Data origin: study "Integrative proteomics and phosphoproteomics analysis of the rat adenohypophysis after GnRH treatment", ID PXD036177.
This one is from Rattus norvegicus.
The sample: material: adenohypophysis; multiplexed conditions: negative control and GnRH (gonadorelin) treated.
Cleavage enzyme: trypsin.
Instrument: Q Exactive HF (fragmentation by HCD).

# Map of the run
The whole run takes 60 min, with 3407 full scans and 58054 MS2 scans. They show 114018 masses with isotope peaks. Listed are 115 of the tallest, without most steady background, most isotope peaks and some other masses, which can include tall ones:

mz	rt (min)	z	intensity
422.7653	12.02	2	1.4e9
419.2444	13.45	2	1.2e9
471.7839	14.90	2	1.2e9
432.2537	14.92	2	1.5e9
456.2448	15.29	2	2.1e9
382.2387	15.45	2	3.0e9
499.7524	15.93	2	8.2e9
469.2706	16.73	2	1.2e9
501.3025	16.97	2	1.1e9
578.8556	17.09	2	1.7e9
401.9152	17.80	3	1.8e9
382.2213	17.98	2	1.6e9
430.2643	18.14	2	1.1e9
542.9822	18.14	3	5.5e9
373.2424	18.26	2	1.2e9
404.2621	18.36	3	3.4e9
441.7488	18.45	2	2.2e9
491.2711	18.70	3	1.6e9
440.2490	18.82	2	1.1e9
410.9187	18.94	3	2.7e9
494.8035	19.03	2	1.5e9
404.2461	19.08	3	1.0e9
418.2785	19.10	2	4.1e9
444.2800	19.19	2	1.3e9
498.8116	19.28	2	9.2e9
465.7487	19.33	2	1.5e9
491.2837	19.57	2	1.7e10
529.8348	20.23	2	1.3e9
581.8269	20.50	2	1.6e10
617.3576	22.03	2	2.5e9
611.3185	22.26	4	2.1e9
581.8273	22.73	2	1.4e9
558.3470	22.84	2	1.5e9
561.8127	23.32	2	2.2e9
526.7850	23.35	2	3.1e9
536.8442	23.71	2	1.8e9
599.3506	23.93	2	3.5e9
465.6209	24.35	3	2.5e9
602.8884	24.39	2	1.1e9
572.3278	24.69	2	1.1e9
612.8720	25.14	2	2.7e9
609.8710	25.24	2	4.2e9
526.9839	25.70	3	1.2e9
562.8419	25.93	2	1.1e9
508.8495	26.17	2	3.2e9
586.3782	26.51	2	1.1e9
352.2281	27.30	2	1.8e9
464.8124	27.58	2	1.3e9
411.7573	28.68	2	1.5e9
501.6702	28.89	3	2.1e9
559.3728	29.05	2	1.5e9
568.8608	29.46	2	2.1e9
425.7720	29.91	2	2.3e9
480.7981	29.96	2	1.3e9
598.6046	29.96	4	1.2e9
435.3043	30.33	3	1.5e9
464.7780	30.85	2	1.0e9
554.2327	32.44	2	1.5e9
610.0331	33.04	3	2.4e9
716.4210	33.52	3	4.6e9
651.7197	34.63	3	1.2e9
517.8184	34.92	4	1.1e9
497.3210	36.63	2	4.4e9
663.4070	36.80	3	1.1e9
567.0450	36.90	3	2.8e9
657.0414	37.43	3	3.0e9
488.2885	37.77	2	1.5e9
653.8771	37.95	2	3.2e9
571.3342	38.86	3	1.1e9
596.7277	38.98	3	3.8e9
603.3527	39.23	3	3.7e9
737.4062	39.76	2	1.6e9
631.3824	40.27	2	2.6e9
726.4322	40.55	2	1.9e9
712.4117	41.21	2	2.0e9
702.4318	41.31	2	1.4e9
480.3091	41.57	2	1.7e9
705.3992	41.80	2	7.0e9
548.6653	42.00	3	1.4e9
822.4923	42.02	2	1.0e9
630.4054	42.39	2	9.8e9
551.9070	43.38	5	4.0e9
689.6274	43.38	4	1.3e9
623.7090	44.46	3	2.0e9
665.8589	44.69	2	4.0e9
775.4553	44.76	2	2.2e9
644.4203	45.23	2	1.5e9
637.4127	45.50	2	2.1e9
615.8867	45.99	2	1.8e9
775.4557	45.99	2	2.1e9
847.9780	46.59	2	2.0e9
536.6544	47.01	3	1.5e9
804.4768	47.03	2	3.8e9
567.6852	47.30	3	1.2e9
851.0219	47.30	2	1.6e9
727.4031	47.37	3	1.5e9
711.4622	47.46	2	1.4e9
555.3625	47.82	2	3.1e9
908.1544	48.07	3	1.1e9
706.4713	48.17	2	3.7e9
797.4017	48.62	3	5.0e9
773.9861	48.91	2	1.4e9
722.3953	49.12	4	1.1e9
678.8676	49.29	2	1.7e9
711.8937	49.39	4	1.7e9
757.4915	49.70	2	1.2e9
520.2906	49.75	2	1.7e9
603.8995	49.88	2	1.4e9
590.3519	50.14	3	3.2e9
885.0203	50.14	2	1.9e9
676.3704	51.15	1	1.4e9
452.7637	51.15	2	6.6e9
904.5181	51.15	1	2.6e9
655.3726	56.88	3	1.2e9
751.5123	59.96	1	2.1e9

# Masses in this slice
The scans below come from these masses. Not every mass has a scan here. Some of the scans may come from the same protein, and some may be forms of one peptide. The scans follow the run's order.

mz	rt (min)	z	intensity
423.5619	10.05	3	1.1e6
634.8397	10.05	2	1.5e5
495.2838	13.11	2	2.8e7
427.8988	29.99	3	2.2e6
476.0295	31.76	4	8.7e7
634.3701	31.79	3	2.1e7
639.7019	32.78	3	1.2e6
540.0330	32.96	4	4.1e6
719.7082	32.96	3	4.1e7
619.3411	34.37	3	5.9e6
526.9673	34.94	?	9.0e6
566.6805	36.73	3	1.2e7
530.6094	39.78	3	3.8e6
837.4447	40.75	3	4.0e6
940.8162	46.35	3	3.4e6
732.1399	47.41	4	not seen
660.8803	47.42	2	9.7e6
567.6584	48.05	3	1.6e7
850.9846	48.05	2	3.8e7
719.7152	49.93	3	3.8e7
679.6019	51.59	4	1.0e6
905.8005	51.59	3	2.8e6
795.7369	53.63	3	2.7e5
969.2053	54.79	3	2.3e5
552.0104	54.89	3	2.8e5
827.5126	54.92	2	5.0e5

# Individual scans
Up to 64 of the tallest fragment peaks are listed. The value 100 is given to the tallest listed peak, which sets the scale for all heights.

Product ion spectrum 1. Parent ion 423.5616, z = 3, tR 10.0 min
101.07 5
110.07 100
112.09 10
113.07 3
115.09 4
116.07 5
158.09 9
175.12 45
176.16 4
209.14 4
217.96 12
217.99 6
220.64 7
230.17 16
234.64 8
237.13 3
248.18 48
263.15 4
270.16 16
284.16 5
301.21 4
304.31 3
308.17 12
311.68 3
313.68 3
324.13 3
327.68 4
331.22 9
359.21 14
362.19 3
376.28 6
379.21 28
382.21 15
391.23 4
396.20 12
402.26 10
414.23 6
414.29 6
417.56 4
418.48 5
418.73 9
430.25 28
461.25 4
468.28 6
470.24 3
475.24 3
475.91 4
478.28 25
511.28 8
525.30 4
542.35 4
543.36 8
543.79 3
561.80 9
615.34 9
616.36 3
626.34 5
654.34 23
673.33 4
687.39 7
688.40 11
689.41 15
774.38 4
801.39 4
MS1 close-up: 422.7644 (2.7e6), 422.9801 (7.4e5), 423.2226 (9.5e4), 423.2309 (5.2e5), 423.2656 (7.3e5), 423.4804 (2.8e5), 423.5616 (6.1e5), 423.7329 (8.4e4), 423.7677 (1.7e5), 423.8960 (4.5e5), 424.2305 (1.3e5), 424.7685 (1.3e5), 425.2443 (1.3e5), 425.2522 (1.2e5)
Proposed sequence: (+229.16)-THGEHVGFR
Certainty: 99%
Protein: Protein O-glucosyltransferase 2 (Poglut2, A0A8I6AI78)
Ions assigned: 110.07 imm H, 175.12 y1, 379.21 y3, 478.28 y4, 654.34 b4, 230.17 whole tag, 308.17 y5 2+, 396.20 b5 2+, 112.09 imm R-NH3, 331.22 b1, 158.09 y1-NH3, 615.34 y5, 234.64 b2 2+, 468.28 b2, 626.34 a4, 263.15 b3 2+, 525.30 b3, 327.68 b4 2+, 209.14 int. HV-CO, 801.39 y7, 461.25 y4-NH3, 324.13 int. HGE, 237.13 int. HV

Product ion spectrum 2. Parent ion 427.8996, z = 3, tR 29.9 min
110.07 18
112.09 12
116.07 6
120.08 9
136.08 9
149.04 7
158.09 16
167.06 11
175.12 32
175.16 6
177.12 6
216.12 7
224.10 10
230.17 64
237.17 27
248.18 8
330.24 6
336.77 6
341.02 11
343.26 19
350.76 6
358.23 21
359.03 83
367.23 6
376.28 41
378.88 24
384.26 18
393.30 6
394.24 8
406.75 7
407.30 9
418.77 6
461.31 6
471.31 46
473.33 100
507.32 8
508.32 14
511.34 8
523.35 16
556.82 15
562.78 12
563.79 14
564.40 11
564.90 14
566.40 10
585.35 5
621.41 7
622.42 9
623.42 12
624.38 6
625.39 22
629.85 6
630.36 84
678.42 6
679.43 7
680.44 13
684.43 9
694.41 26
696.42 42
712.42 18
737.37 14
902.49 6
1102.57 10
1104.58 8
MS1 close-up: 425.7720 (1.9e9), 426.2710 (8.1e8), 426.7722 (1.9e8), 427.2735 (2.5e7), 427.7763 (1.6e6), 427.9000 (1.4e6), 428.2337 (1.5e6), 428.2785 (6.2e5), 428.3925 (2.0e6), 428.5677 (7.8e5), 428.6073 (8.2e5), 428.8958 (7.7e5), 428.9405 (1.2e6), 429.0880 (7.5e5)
Proposed sequence: not identified

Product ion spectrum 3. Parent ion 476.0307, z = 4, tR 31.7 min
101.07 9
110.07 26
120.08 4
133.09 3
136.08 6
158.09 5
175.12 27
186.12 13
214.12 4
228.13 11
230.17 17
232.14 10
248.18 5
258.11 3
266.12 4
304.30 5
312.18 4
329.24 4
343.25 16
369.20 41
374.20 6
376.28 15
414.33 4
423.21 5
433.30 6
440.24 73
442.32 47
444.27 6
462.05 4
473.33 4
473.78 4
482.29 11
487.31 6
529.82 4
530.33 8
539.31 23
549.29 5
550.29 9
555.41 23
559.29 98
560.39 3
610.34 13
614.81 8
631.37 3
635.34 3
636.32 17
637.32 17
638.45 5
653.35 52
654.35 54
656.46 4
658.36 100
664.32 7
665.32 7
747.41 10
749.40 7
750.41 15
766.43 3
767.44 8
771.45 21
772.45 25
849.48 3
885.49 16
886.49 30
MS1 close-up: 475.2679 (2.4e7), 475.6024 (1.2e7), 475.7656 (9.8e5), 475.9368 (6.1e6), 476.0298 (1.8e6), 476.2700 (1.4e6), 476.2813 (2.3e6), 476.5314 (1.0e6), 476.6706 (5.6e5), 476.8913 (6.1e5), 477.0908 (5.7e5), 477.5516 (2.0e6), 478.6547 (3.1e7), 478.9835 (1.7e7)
Proposed sequence: (+229.16)-LVLTQEQLHQLHGR
Certainty: 99%
Protein: Dynactin subunit 1 (Dctn1, P28023)
Ions assigned: 559.29 y9 2+, 442.32 b2, 369.20 y3, 175.12 y1, 110.07 imm H, 555.41 b3, 230.17 whole tag, 343.25 b1, 610.34 y5, 482.29 y4, 747.41 y6, 232.14 y2, 101.07 imm Q, 550.29 y9-H2O 2+, 614.81 y10-NH3 2+, 374.20 y6 2+, 158.09 y1-NH3, 638.45 b4-H2O, 656.46 b4, 414.33 a2

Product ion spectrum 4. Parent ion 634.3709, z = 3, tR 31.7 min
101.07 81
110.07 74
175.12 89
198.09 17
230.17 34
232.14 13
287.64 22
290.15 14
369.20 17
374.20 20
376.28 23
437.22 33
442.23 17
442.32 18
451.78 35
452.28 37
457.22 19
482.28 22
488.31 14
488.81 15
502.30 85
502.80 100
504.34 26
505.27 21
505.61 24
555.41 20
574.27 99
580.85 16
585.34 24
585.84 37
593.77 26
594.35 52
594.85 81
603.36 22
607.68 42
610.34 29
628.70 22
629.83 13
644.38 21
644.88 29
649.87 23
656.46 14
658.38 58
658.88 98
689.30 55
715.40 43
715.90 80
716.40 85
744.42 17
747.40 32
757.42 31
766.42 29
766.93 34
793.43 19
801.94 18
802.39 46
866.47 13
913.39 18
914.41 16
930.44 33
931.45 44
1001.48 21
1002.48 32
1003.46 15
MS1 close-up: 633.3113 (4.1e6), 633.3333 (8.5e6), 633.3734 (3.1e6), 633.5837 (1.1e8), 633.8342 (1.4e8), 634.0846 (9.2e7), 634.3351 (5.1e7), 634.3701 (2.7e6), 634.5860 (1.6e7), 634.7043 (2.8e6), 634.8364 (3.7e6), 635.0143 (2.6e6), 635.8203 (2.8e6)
Same neutral mass as scan 3, at another charge and at about the same time. The peaks in common include that scan's b4, y1, y2, y3, y4, y5, y6 and y6 2+.
Proposed sequence: (+229.16)-LVLTQEQLHQLHGR
Certainty: 99%
Protein: Dynactin subunit 1 (Dctn1, P28023)
Ions assigned: 175.12 y1, 101.07 imm Q, 110.07 imm H, 230.17 whole tag, 747.40 y6, 610.34 y5, 628.70 prec-NH3 3+, 482.28 y4, 374.20 y6 2+, 555.41 b3, 442.32 b2, 369.20 y3, 656.46 b4, 232.14 y2

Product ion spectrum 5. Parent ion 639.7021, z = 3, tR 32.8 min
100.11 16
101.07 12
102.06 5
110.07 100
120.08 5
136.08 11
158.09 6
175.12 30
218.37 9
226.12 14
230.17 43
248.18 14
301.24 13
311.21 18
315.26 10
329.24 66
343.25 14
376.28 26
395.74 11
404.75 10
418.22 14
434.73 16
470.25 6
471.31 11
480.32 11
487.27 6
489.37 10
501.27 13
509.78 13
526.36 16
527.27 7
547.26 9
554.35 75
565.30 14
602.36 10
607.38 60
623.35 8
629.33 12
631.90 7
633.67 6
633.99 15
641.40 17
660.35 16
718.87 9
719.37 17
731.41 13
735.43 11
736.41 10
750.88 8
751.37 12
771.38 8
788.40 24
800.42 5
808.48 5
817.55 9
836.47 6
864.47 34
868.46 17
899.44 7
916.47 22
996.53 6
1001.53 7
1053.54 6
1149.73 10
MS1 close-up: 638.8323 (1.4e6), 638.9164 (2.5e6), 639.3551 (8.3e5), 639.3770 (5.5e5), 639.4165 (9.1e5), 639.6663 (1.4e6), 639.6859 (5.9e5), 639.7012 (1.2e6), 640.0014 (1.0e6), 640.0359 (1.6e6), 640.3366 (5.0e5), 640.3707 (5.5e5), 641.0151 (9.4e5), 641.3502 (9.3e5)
Proposed sequence: (+229.16)-LHISQLQHENSILR
Certainty: 99%
Protein: Dynactin subunit 1 (Dctn1, P28023)
Ions assigned: 110.07 imm H, 230.17 whole tag, 175.12 y1, 868.46 y7, 434.73 y7 2+, 343.25 b1, 731.41 y6, 101.07 imm Q, 480.32 b2, 395.74 b5-H2O 2+, 404.75 b5 2+, 315.26 a1, 602.36 y5, 996.53 y8, 158.09 y1-NH3, 102.06 imm E, 808.48 b5
Probably co-isolated: (+229.16)-LQYTEHQQLEGWR/3 at m/z 639.67, with 418.22 y3, 471.31 b2, 547.26 y4, 660.35 y5, 735.43 b4, 788.40 y6, 864.47 b5, 916.47 y7, 1001.53 b6

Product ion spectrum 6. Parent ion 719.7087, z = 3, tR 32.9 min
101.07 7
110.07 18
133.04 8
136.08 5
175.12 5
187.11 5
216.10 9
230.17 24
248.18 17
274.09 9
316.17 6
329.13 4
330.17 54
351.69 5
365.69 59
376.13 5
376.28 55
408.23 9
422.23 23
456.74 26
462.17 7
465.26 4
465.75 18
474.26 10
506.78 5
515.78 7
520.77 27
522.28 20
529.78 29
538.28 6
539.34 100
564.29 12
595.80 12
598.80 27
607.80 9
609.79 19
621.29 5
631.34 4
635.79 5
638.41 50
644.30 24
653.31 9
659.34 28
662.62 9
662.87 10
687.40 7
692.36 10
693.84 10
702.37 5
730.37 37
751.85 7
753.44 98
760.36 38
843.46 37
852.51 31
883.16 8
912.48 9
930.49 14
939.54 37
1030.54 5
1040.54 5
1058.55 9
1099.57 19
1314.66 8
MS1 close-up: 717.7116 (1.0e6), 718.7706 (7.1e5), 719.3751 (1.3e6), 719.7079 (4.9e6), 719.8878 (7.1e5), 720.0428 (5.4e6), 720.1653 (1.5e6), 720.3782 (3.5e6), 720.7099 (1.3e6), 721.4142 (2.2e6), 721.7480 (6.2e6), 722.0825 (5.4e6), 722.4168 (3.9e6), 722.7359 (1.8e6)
Proposed sequence: (+229.16)-YEHALSQC(+57.02)SVDVYK(+229.16)
Certainty: 99%
Protein: Dynactin subunit 1 (Dctn1, P28023)
Ions assigned: 539.34 y2, 753.44 y4, 365.69 b4 2+, 376.28 y1, 330.17 b3 2+, 638.41 y3, 760.36 b11 2+, 843.46 b5, 730.37 b4, 939.54 y6, 852.51 y5, 529.78 b7 2+, 659.34 b3, 520.77 b7-H2O 2+, 456.74 b6-H2O 2+, 230.17 whole tag, 644.30 b9-H2O 2+, 422.23 b5 2+, 522.28 b2, 1099.57 y7, 609.79 b8 2+, 465.75 b6 2+, 110.07 imm H, 930.49 b6, 693.84 b10-H2O 2+, 653.31 b9 2+, 216.10 int. SQ, 1058.55 b7, 912.48 b6-H2O, 1314.66 y9, 133.04 imm C(cam), 101.07 imm Q, 462.17 int. C(+57.02)SVD, 751.85 b11-NH3 2+, 187.11 int. SV, 1040.54 b7-H2O, 376.13 int. SQC(+57.02), 136.08 imm Y, 631.34 a3

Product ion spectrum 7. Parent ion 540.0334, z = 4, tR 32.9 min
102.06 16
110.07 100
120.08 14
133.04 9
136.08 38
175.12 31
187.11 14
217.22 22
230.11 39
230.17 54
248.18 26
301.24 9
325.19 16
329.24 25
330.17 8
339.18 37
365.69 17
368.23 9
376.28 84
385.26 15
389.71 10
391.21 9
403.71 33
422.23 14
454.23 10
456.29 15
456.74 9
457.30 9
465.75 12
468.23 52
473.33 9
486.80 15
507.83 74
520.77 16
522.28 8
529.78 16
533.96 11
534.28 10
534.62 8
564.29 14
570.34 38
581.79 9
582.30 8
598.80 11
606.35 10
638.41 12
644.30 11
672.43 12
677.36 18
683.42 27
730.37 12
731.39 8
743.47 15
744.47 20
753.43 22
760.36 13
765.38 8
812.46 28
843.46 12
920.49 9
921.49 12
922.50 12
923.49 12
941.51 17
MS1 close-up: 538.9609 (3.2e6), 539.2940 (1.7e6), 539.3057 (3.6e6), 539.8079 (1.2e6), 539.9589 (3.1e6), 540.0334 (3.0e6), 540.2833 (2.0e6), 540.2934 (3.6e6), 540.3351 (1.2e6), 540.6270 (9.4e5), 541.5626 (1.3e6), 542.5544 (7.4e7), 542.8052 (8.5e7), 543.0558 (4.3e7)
The same neutral mass as scan 6, in a different charge state and at about the same time. The peaks in common include scan 6's b5, b5 2+, b6 2+, b7 2+, b11 2+, y1, y3 and y4.
Proposed sequence: (+229.16)-YEHALSQC(+57.02)SVDVYK(+229.16)
Certainty: 99%
Protein: Dynactin subunit 1 (Dctn1, P28023)
Ions assigned: 110.07 imm H, 376.28 y1, 230.17 whole tag, 136.08 imm Y, 753.43 y4, 365.69 b4 2+, 102.06 imm E, 520.77 b7-H2O 2+, 529.78 b7 2+, 422.23 b5 2+, 760.36 b11 2+, 730.37 b4, 465.75 b6 2+, 843.46 b5, 638.41 y3, 644.30 b9-H2O 2+, 133.04 imm C(cam), 456.74 b6-H2O 2+, 330.17 b3 2+, 522.28 b2

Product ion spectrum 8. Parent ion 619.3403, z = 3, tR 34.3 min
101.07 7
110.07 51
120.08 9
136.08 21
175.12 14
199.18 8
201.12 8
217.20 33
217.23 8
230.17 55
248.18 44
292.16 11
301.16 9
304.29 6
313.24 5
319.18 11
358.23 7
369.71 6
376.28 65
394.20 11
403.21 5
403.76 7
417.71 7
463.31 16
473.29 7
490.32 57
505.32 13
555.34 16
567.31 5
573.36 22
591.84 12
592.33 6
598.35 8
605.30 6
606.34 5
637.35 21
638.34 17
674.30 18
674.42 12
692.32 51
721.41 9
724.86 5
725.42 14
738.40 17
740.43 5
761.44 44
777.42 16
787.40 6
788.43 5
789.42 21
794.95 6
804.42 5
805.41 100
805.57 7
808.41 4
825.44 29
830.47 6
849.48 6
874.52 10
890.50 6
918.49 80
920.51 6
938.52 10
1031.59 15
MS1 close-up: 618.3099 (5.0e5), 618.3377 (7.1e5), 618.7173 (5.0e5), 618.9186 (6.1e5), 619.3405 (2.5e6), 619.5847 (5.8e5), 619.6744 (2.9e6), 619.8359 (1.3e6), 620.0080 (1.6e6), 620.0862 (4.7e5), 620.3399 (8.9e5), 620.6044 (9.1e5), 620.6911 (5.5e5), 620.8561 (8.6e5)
Proposed sequence: (+229.16)-QSC(+57.02)SILISTM(+15.99)NK(+229.16)
Certainty: 99%
Protein: Dynactin subunit 1 (Dctn1, P28023)
Ions assigned: 805.41 b5, 918.49 b6, 376.28 y1, 490.32 y2, 230.17 whole tag, 692.32 b4, 761.44 y5-CH4SO, 825.44 y5, 573.36 y3-CH4SO, 637.35 y3, 738.40 y4, 777.42 a5, 1031.59 b7, 319.18 y3 2+, 874.52 y6-CH4SO, 938.52 y6, 201.12 int. SI, 473.29 y2-NH3, 358.23 b1, 101.07 imm Q, 787.40 b5-H2O, 369.71 y4 2+, 920.51 y6-H2O, 605.30 b3, 890.50 a6, 808.41 y5-NH3

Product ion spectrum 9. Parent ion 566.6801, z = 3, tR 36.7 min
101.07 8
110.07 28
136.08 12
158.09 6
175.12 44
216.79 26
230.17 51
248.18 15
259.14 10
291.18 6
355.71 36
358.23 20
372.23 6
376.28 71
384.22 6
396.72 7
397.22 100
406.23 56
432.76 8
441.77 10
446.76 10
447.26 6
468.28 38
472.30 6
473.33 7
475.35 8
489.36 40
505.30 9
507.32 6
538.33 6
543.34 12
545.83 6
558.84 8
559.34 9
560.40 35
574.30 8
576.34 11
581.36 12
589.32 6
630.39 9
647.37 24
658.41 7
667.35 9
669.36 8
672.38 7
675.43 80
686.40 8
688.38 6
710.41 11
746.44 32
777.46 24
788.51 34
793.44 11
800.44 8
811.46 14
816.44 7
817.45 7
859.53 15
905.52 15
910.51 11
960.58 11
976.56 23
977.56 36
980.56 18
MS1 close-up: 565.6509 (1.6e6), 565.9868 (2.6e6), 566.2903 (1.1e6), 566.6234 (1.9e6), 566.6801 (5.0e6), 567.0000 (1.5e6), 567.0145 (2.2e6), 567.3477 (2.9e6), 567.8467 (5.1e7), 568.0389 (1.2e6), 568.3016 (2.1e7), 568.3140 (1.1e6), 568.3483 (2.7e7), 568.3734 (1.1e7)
Proposed sequence: (+229.16)-THIETVIN(+0.98)ALK(+229.16)
Certainty: 99%
Protein: AP-2 complex subunit alpha-2 (Ap2a2, P18484)
Ions assigned: 397.22 b5-H2O 2+, 675.43 y4, 376.28 y1, 406.23 b5 2+, 230.17 whole tag, 489.36 y2, 468.28 b2, 355.71 b4 2+, 560.40 y3, 788.51 y5, 110.07 imm H, 811.46 b5, 581.36 b3, 793.44 b5-H2O, 710.41 b4, 446.76 b6-H2O 2+, 559.34 y8 2+, 658.41 y4-NH3, 291.18 b3 2+

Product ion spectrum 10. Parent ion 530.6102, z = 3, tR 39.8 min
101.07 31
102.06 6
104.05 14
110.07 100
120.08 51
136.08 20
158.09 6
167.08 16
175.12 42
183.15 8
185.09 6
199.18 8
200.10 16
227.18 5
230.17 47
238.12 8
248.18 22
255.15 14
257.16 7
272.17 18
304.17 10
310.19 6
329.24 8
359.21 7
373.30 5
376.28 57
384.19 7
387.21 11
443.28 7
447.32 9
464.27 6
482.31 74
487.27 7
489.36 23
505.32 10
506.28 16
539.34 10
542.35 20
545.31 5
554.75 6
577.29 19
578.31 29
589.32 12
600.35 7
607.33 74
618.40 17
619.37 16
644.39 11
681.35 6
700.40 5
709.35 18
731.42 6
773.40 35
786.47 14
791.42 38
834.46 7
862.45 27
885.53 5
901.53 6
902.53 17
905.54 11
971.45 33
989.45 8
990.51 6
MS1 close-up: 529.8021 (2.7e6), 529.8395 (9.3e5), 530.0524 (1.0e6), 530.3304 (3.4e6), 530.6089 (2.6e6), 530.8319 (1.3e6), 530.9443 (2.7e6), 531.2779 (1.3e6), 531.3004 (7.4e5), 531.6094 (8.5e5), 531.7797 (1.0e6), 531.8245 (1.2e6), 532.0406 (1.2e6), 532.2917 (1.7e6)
Proposed sequence: (+229.16)-SFNMFDHPIPR
Certainty: 99%
Protein: Ubiquitin recognition factor in ER-associated degradation protein 1 (Ufd1, Q9ES53)
Ions assigned: 110.07 imm H, 482.31 y4, 120.08 imm F, 230.17 whole tag, 175.12 y1, 971.45 b6, 578.31 b3, 709.35 b4, 272.17 y2, 619.37 y5, 104.05 imm M, 255.15 y2-NH3, 310.19 y5 2+, 554.75 b7 2+, 464.27 b2, 158.09 y1-NH3

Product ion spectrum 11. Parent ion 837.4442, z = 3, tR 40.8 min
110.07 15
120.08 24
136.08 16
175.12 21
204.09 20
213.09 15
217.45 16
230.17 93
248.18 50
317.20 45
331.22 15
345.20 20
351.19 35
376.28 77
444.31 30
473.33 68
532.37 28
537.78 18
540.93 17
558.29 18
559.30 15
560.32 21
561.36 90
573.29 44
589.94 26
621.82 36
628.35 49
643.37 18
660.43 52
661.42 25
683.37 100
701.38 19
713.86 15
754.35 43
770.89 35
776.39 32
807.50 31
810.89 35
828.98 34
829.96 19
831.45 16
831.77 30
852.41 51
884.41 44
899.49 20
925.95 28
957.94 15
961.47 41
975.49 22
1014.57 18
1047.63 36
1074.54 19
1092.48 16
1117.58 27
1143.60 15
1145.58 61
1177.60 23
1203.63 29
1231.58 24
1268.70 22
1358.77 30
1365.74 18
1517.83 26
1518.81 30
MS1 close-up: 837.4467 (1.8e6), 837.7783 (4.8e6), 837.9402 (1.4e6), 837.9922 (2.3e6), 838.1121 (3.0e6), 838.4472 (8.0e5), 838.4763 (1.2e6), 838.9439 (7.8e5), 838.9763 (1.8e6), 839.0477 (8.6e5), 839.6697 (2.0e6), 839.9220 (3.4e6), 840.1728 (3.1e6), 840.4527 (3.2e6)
Proposed sequence: (+229.16)-AERDPEFAPPSNYFVGQK(+229.16)
Certainty: 99%
Protein: Coiled-coil domain-containing protein 174 (Ccdc174, Q5PQS7)
Ions assigned: 683.37 y10 2+, 230.17 whole tag, 561.36 y3, 376.28 y1, 1145.58 b8, 660.43 y4, 852.41 b13 2+, 573.29 b8 2+, 621.82 b9 2+, 351.19 b4 2+, 770.89 b12 2+, 807.50 y5, 831.77 prec-NH3 3+, 925.95 b14 2+, 1117.58 a8, 120.08 imm F, 975.49 b15 2+, 1268.70 y9, 701.38 b4, 1074.54 b7, 1365.74 y10, 537.78 b7 2+, 136.08 imm Y, 213.09 int. DP, 713.86 b11 2+

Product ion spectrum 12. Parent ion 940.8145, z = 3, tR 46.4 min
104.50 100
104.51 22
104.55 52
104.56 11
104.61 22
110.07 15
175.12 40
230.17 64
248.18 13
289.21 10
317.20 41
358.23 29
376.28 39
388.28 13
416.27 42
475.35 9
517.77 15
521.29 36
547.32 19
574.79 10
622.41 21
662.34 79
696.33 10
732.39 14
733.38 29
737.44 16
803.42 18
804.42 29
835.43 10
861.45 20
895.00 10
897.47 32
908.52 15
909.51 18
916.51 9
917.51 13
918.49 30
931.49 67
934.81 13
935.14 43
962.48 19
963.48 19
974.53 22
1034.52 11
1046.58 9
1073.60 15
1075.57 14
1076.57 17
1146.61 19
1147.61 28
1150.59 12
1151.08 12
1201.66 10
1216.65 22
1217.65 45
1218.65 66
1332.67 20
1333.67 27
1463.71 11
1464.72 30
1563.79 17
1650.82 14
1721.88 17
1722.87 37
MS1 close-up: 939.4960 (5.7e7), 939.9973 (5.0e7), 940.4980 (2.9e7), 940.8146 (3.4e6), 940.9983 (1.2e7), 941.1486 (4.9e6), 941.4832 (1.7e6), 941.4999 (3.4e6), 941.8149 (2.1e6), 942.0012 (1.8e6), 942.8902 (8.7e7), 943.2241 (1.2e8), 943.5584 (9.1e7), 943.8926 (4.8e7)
Proposed sequence: (+229.16)-QYPWGIVQVENENHC(+57.02)DFVK(+229.16)
Certainty: 99%
Protein: Septin-10 (Septin10, Q5PQK1)
Ions assigned: 230.17 whole tag, 935.14 prec-NH3 3+, 376.28 y1, 521.29 b2, 897.47 y5, 804.42 b4, 358.23 b1, 974.53 b6, 622.41 y3, 861.45 b5, 962.48 b14 2+, 737.44 y4, 1073.60 b7, 517.77 y6 2+, 110.07 imm H, 934.81 prec-H2O 3+, 1034.52 y6, 1201.66 b8, 574.79 y7 2+, 696.33 y9 2+, 475.35 y2
Probably co-isolated: (+229.16)-SVMDATQIAGLNC(+57.02)LR/2 at m/z 939.50, with 175.12 y1, 416.27 b2, 547.32 b3, 662.34 b4, 732.39 y6, 733.38 b5, 803.42 y7, 916.51 y8, 1075.57 b8, 1146.61 b9, 1216.65 y11

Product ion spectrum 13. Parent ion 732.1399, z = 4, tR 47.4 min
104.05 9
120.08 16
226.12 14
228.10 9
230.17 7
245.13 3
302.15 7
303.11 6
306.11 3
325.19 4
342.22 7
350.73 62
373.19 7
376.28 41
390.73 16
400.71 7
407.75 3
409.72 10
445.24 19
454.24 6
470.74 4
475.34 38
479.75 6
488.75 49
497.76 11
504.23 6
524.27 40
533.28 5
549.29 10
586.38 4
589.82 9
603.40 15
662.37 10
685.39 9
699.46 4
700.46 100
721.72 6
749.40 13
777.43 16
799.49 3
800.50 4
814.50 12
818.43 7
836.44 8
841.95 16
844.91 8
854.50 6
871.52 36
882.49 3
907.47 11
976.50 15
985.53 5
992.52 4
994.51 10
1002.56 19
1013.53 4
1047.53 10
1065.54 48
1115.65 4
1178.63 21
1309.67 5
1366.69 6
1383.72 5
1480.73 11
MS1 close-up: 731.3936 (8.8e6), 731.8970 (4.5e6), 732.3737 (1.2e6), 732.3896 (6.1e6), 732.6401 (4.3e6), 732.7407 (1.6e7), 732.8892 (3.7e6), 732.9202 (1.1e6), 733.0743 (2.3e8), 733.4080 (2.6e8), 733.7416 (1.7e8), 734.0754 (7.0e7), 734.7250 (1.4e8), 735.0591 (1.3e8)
Proposed sequence: (+229.16)-ETVTQRPGATVPTDFATFPSSAFLR
Certainty: 60%
Protein: Dynactin subunit 1 (Dctn1, P28023), if the peptide is right
Ions assigned: 777.43 y7, 120.08 imm F, 841.95 b14 2+, 907.47 y8-NH3, 662.37 y6-H2O, 685.39 b11 2+, 230.17 whole tag, 454.24 y8-NH3 2+, 992.52 b17-H2O 2+

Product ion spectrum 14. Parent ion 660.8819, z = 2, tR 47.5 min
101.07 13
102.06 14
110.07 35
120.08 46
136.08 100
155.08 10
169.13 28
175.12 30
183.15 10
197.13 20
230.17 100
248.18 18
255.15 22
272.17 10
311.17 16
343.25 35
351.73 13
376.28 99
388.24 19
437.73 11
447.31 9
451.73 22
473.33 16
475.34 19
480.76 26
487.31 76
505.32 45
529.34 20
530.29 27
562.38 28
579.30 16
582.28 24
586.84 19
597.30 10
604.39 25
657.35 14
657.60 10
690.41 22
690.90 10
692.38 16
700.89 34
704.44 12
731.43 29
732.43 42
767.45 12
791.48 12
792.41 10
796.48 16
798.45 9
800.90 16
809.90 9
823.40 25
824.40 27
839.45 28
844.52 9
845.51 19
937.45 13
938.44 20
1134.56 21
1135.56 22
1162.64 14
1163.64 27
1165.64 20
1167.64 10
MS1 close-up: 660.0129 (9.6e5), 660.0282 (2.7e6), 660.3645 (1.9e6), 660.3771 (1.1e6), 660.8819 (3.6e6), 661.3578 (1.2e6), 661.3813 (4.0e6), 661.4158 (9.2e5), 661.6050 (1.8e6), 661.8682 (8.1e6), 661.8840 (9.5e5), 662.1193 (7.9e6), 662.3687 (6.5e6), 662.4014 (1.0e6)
Proposed sequence: (+229.16)-YGELFPLPR
Certainty: 98%
Protein: tryptophan--tRNA ligase (Wars2, F1M8H2)
Ions assigned: 136.08 imm Y, 230.17 whole tag, 120.08 imm F, 175.12 y1, 839.45 b5, 255.15 y2-NH3, 692.38 b4, 579.30 b3, 102.06 imm E, 272.17 y2
Probably co-isolated: (+229.16)-SAVPFLPVNPEYSATR/3 at m/z 659.70, with 388.24 b2, 487.31 b3, 597.30 y5, 731.43 b5, 844.52 b6, 937.45 y8

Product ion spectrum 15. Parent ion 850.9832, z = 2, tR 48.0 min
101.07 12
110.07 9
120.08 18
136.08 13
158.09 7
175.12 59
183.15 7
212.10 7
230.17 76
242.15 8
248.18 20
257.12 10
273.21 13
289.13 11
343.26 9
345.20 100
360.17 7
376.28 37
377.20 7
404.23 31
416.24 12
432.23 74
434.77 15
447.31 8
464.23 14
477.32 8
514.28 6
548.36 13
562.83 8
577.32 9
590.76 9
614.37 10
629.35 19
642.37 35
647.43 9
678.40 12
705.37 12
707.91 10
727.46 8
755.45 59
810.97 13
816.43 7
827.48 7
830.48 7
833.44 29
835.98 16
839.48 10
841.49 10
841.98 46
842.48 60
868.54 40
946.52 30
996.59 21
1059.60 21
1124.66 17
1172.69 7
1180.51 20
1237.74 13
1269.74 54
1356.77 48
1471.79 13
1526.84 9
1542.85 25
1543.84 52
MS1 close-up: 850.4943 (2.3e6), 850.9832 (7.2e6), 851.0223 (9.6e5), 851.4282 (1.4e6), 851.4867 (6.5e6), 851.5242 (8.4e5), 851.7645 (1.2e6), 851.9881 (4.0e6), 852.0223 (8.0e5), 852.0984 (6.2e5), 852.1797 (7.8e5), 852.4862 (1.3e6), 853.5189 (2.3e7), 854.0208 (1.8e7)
Proposed sequence: (+229.16)-DSPLLLQQISAMR
Certainty: 99%
Protein: Dynactin subunit 1 (Dctn1, P28023)
Ions assigned: 345.20 b1, 230.17 whole tag, 432.23 b2, 842.48 prec-H2O 2+ M+1, 175.12 y1, 755.45 b5, 1269.74 y11, 1356.77 y12, 841.98 prec-H2O 2+, 868.54 b6, 642.37 b4, 404.23 a2, 946.52 y8, 833.44 y7, 1059.60 y9, 996.59 b7, 1124.66 b8, 464.23 y4, 1237.74 b9, 101.07 imm Q, 705.37 y6, 289.13 y2-NH3, 614.37 a4, 257.12 int. QQ, 1526.84 b12, 577.32 y5, 242.15 int. LQ, 360.17 y3-NH3, 1172.69 y10, 158.09 y1-NH3, 377.20 y3

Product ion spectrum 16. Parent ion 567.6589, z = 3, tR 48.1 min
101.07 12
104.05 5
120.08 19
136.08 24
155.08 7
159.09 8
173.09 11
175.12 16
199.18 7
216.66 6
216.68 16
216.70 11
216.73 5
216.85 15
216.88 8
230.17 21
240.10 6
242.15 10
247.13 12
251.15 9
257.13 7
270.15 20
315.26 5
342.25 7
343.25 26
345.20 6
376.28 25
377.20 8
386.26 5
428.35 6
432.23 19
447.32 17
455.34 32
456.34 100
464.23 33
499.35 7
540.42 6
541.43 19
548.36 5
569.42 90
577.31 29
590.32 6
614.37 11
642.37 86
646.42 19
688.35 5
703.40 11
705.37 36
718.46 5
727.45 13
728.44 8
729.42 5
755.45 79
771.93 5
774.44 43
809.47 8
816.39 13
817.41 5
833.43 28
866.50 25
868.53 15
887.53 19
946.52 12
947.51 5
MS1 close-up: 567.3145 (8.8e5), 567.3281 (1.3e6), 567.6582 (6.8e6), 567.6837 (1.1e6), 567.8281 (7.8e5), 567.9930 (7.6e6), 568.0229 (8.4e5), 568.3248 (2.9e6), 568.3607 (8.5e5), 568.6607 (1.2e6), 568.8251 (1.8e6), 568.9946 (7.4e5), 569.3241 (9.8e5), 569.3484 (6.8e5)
The same neutral mass as scan 15, in a different charge state and at about the same time. Shared peaks include scan 15's b6, y1, y3, y4, y5, y6, y7 and y8.
Proposed sequence: (+229.16)-DSPLLLQQISAMR
Certainty: 99%
Protein: Dynactin subunit 1 (Dctn1, P28023)
Ions assigned: 642.37 b4, 755.45 b5, 705.37 y6, 464.23 y4, 577.31 y5, 833.43 y7, 230.17 whole tag, 432.23 b2, 175.12 y1, 868.53 b6, 727.45 a5, 946.52 y8, 101.07 imm Q, 614.37 a4, 377.20 y3, 345.20 b1, 688.35 y6-NH3, 104.05 imm M

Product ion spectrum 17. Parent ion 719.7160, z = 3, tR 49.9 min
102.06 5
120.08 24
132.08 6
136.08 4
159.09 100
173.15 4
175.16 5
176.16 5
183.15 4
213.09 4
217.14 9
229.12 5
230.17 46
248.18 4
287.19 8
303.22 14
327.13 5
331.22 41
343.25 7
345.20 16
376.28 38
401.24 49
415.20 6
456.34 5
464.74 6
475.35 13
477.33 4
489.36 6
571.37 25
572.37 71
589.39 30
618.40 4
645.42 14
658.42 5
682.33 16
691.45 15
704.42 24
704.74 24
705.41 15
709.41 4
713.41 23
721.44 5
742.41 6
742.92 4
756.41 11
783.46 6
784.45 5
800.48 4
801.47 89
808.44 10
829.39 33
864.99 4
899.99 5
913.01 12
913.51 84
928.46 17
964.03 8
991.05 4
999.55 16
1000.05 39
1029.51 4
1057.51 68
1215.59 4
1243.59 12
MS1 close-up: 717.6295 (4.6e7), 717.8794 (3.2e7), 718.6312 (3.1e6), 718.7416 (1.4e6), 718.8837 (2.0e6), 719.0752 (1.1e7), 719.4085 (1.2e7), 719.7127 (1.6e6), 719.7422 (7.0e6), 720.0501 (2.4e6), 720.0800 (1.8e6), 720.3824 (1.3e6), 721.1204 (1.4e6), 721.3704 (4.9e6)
Proposed sequence: not identified

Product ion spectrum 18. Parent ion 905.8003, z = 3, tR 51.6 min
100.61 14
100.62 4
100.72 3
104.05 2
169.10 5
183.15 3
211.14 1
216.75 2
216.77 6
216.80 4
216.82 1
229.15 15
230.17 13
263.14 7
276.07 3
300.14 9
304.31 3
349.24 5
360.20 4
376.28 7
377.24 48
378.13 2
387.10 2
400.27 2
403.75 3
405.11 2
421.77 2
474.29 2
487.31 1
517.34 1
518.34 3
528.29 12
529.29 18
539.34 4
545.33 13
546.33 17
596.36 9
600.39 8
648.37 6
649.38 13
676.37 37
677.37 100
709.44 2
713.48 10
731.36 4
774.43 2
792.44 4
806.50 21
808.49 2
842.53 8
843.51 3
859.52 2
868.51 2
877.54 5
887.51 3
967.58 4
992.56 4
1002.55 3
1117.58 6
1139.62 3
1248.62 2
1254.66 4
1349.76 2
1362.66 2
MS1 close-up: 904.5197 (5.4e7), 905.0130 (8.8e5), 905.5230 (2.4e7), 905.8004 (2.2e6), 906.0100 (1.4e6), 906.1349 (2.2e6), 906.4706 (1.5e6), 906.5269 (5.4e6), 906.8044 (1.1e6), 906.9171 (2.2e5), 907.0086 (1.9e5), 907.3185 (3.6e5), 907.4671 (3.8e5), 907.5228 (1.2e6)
Proposed sequence: (+229.16)-AVSIIEC(+57.02)DMNVDFDAPLGYK(+229.16)
Certainty: 99%
Protein: Ubiquitin recognition factor in ER-associated degradation protein 1 (Ufd1, Q9ES53)
Ions assigned: 677.37 y10 2+, 806.50 y5, 713.48 b5, 596.36 y3, 600.39 b4, 842.53 b6, 376.28 y1, 1117.58 b8, 169.10 int. AP, 877.54 y6, 992.56 y7, 539.34 y2, 1254.66 y9, 403.75 y5 2+, 1002.55 b7, 276.07 int. C(+57.02)D, 1139.62 y8, 183.15 int. PL-CO, 104.05 imm M, 1248.62 b9, 709.44 y4, 1362.66 b10, 405.11 int. EC(+57.02)D, 378.13 int. DFD, 387.10 int. EC(+57.02)D-H2O, 400.27 b2, 487.31 b3, 211.14 int. PL

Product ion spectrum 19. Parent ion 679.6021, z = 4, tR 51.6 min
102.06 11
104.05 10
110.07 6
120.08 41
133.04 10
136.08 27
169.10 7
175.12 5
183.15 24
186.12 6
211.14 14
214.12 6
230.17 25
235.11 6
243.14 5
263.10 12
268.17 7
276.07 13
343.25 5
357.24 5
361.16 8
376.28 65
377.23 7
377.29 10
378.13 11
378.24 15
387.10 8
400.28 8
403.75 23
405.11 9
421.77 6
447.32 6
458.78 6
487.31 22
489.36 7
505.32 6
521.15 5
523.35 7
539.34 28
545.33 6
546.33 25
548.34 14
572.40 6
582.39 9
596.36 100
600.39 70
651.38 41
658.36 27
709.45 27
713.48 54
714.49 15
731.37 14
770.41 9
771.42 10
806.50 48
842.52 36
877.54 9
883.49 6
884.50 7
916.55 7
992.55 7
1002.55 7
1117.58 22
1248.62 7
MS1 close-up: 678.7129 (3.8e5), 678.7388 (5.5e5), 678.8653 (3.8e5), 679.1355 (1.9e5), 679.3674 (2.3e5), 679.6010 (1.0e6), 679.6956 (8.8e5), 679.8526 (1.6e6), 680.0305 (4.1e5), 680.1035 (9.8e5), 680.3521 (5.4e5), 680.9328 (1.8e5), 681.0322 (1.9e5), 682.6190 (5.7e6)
The same neutral mass as scan 18, at another charge and at about the same time. Shared peaks include scan 18's y1, y2, y3, y4, y5, y5 2+, y6 and y7.
Proposed sequence: (+229.16)-AVSIIEC(+57.02)DMNVDFDAPLGYK(+229.16)
Certainty: 99%
Protein: Ubiquitin recognition factor in ER-associated degradation protein 1 (Ufd1, Q9ES53)
Ions assigned: 596.36 y3, 600.39 b4, 376.28 y1, 713.48 b5, 806.50 y5, 120.08 imm F, 842.52 b6, 539.34 y2, 709.45 y4, 136.08 imm Y, 230.17 whole tag, 183.15 int. PL-CO, 403.75 y5 2+, 1117.58 b8, 487.31 b3, 211.14 int. PL, 276.07 int. C(+57.02)D, 263.10 int. DF, 102.06 imm E, 378.13 int. DFD, 104.05 imm M, 133.04 imm C(cam), 405.11 int. EC(+57.02)D, 877.54 y6, 582.39 b4-H2O, 400.28 b2, 387.10 int. EC(+57.02)D-H2O, 1002.55 b7, 169.10 int. AP, 992.55 y7, 268.17 int. PLG, 1248.62 b9, 235.11 int. DF-CO, 572.40 a4, 186.12 int. NV-CO, 214.12 int. NV, 521.15 int. C(+57.02)DMN, 243.14 int. IE

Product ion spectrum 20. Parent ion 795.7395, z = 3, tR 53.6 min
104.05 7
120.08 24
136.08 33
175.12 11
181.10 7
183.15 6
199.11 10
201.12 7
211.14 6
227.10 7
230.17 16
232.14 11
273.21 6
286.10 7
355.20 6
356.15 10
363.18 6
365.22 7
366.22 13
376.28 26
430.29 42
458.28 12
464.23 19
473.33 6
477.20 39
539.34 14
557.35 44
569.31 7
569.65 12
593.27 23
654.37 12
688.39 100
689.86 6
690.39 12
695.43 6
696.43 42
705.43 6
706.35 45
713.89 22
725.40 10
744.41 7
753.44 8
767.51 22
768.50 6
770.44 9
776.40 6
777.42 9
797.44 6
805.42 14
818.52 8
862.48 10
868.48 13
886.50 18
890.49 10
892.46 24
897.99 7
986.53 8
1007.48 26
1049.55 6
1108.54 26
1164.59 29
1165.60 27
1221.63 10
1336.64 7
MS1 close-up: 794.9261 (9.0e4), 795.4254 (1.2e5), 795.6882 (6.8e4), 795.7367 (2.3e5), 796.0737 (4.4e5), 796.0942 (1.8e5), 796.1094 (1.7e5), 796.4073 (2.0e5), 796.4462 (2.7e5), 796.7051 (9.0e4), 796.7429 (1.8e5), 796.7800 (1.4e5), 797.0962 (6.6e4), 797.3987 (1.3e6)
Proposed sequence: (+229.16)-DIVMPTYDLTDSVLETMGR
Certainty: 99%
Protein: Protein O-glucosyltransferase 2 (Poglut2, A0A8I6AI78)
Ions assigned: 688.39 b4, 706.35 y6, 557.35 b3, 430.29 a2, 477.20 int. PTYD, 136.08 imm Y, 1164.59 b8, 1007.48 y9, 1108.54 y10, 892.46 y8, 593.27 y5, 464.23 y4, 886.50 b6, 230.17 whole tag, 539.34 b3-H2O, 805.42 y7, 868.48 b6-H2O, 458.28 b2, 175.12 y1, 232.14 y2, 1221.63 y11, 199.11 int. PT, 104.05 imm M, 181.10 int. PT-H2O, 1336.64 y12, 363.18 y3, 1049.55 b7

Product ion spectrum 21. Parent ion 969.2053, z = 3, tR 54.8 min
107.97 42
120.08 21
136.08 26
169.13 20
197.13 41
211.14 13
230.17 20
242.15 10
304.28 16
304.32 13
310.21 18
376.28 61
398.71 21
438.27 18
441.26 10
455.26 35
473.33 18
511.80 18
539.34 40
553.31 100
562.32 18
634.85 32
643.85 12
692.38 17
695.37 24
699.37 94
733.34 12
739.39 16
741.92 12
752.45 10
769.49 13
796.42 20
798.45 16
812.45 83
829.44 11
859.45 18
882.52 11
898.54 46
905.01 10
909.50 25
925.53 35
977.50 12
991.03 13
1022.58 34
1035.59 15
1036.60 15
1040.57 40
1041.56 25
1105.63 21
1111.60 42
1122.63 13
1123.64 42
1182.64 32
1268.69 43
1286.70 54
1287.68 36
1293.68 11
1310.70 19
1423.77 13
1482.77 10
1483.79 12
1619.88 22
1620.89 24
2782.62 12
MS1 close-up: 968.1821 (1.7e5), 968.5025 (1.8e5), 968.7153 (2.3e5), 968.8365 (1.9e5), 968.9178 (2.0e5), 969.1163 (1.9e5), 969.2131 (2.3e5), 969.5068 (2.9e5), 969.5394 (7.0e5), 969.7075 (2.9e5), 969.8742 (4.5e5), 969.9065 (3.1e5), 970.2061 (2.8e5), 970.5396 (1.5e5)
Proposed sequence: (+229.16)-HDGTVGLLTYPVLQAADILC(+57.02)YK(+229.16)
Certainty: 99%
Protein: tryptophan--tRNA ligase (Wars2, F1M8H2)
Ions assigned: 553.31 b9-H2O 2+, 699.37 y3, 812.45 y4, 376.28 y1, 1286.70 b10, 1268.69 b10-H2O, 1123.64 b9, 1111.60 y7, 197.13 int. PV, 539.34 y2, 1040.57 y6, 925.53 y5, 455.26 b7 2+, 1022.58 b8, 1182.64 y8, 634.85 b10-H2O 2+, 136.08 imm Y, 909.50 b7, 1620.89 y12 M+1, 1619.88 y12, 398.71 b6 2+, 1105.63 b9-H2O, 169.13 int. PV-CO, 230.17 whole tag, 796.42 b6, 1310.70 y9, 562.32 b9 2+, 310.21 int. PVL, 438.27 int. PVLQ, 511.80 b8 2+, 692.38 b11 2+, 739.39 b5, 798.45 b13 2+, 991.03 b17 2+, 1423.77 y10, 643.85 b10 2+, 741.92 b12 2+, 1293.68 y9-NH3, 242.15 int. LQ

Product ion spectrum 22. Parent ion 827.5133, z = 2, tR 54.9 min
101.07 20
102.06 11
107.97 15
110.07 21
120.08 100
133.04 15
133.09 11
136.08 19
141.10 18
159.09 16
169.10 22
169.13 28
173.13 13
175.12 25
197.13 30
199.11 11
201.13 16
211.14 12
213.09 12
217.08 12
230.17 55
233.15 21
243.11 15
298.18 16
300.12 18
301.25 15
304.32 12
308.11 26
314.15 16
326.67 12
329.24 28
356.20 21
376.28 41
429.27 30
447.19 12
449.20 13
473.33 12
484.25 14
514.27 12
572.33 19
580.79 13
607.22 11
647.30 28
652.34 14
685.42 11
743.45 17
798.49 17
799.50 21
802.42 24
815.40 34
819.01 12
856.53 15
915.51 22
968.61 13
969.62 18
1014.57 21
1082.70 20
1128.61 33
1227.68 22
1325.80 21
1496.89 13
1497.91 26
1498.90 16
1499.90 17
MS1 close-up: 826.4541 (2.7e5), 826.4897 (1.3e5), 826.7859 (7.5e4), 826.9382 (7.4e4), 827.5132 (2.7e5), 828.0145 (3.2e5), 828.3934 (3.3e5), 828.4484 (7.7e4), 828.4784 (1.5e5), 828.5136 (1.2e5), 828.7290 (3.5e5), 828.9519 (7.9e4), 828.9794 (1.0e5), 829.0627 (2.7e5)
Proposed sequence: (+229.16)-VNELLLGILSPTR
Certainty: 99%
Protein: Zyg-11 related, cell cycle regulator (Zer1, A0ABK0LLN4)
Ions assigned: 230.17 whole tag, 329.24 b1, 175.12 y1, 356.20 y3-NH3, 1325.80 y12, 1082.70 y10, 572.33 b3, 969.62 y9, 798.49 b5, 743.45 y7, 301.25 a1, 856.53 y8, 968.61 b7, 819.01 prec-NH3 2+, 685.42 b4, 102.06 imm E

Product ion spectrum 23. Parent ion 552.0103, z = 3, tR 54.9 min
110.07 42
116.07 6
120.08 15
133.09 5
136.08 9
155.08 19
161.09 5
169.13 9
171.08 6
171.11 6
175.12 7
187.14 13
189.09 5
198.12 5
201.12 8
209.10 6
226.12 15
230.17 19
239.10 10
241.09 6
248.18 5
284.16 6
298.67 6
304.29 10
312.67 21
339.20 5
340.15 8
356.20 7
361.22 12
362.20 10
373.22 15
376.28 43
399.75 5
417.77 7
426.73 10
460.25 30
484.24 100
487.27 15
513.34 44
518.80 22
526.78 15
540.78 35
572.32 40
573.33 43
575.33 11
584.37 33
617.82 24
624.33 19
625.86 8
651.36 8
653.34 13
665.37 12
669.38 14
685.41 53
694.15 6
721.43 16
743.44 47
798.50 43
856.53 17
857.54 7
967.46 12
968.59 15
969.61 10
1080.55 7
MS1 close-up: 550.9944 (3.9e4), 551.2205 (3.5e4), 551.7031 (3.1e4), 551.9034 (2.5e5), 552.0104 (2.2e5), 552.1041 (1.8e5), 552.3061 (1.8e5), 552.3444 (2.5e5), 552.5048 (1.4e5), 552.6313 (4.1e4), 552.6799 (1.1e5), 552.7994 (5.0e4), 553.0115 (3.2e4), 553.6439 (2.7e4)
Same neutral mass as scan 22, at another charge and at about the same time. The peaks in common include scan 22's b3, b4, b5, y1, y7, y8 and y9.
Proposed sequence: (+229.16)-VNELLLGILSPTR
Certainty: 99%
Protein: Zyg-11 related, cell cycle regulator (Zer1, A0ABK0LLN4)
Ions assigned: 685.41 b4, 743.44 y7, 573.33 y5, 798.50 b5, 572.32 b3, 460.25 y4, 230.17 whole tag, 856.53 y8, 968.59 b7, 373.22 y3, 969.61 y9, 356.20 y3-NH3, 175.12 y1
Probably co-isolated: (+229.16)-AADHVEDLPGALSTLSDLHAHK(+229.16)/5 at m/z 551.90, with 376.28 y1, 487.27 b3, 513.34 y2, 584.37 y3, 624.33 b4, 721.43 y4, 967.46 b7, 1080.55 b8

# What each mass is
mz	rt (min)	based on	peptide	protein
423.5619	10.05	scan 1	(+229.16)-THGEHVGFR	Poglut2
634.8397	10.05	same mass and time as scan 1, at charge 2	(+229.16)-THGEHVGFR	Poglut2
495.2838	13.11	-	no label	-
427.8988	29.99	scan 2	no label	-
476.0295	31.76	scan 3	(+229.16)-LVLTQEQLHQLHGR	Dctn1
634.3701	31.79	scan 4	(+229.16)-LVLTQEQLHQLHGR	Dctn1
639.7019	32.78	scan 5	(+229.16)-LHISQLQHENSILR	Dctn1
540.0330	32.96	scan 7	(+229.16)-YEHALSQC(+57.02)SVDVYK(+229.16)	Dctn1
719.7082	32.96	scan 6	(+229.16)-YEHALSQC(+57.02)SVDVYK(+229.16)	Dctn1
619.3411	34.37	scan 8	(+229.16)-QSC(+57.02)SILISTM(+15.99)NK(+229.16)	Dctn1
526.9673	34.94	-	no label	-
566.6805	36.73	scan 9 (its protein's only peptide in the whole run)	(+229.16)-THIETVIN(+0.98)ALK(+229.16)	Ap2a2 (rests on one peptide)
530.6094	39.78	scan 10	(+229.16)-SFNMFDHPIPR	Ufd1
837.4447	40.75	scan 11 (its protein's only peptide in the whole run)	(+229.16)-AERDPEFAPPSNYFVGQK(+229.16)	Ccdc174 (rests on one peptide)
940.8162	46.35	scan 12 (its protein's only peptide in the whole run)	(+229.16)-QYPWGIVQVENENHC(+57.02)DFVK(+229.16)	Septin10 (rests on one peptide)
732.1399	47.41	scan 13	(+229.16)-ETVTQRPGATVPTDFATFPSSAFLR (uncertain)	Dctn1, if the peptide is right
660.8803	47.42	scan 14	(+229.16)-YGELFPLPR	Wars2
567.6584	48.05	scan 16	(+229.16)-DSPLLLQQISAMR	Dctn1
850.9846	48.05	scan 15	(+229.16)-DSPLLLQQISAMR	Dctn1
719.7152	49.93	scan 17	no label	-
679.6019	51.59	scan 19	(+229.16)-AVSIIEC(+57.02)DMNVDFDAPLGYK(+229.16)	Ufd1
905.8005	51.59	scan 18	(+229.16)-AVSIIEC(+57.02)DMNVDFDAPLGYK(+229.16)	Ufd1
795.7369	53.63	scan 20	(+229.16)-DIVMPTYDLTDSVLETMGR	Poglut2
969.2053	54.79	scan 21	(+229.16)-HDGTVGLLTYPVLQAADILC(+57.02)YK(+229.16)	Wars2
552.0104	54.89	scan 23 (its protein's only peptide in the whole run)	(+229.16)-VNELLLGILSPTR	Zer1 (rests on one peptide)
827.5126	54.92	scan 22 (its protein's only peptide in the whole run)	(+229.16)-VNELLLGILSPTR	Zer1 (rests on one peptide)

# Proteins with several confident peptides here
- Scans 1 and 20: 2 peptides of Protein O-glucosyltransferase 2 (Poglut2, A0A8I6AI78). These scans cover residues 203-211 and 264-282 of its 515 residues.
- Scans 3, 4, 5, 6, 7, 8, 15 and 16: 5 peptides of Dynactin subunit 1 (Dctn1, P28023). These scans cover residues 669-682, 890-901, 1088-1114 and 1264-1277 of its 1280 residues. Scan 13 may belong here too.
- Scans 10, 18 and 19: 2 peptides of Ubiquitin recognition factor in ER-associated degradation protein 1 (Ufd1, Q9ES53). These scans cover residues 3-13 and 179-198 of its 307 residues.
- Scans 14 and 21: 2 peptides of tryptophan--tRNA ligase (Wars2, F1M8H2). These scans cover residues 160-181 and 209-217 of its 369 residues.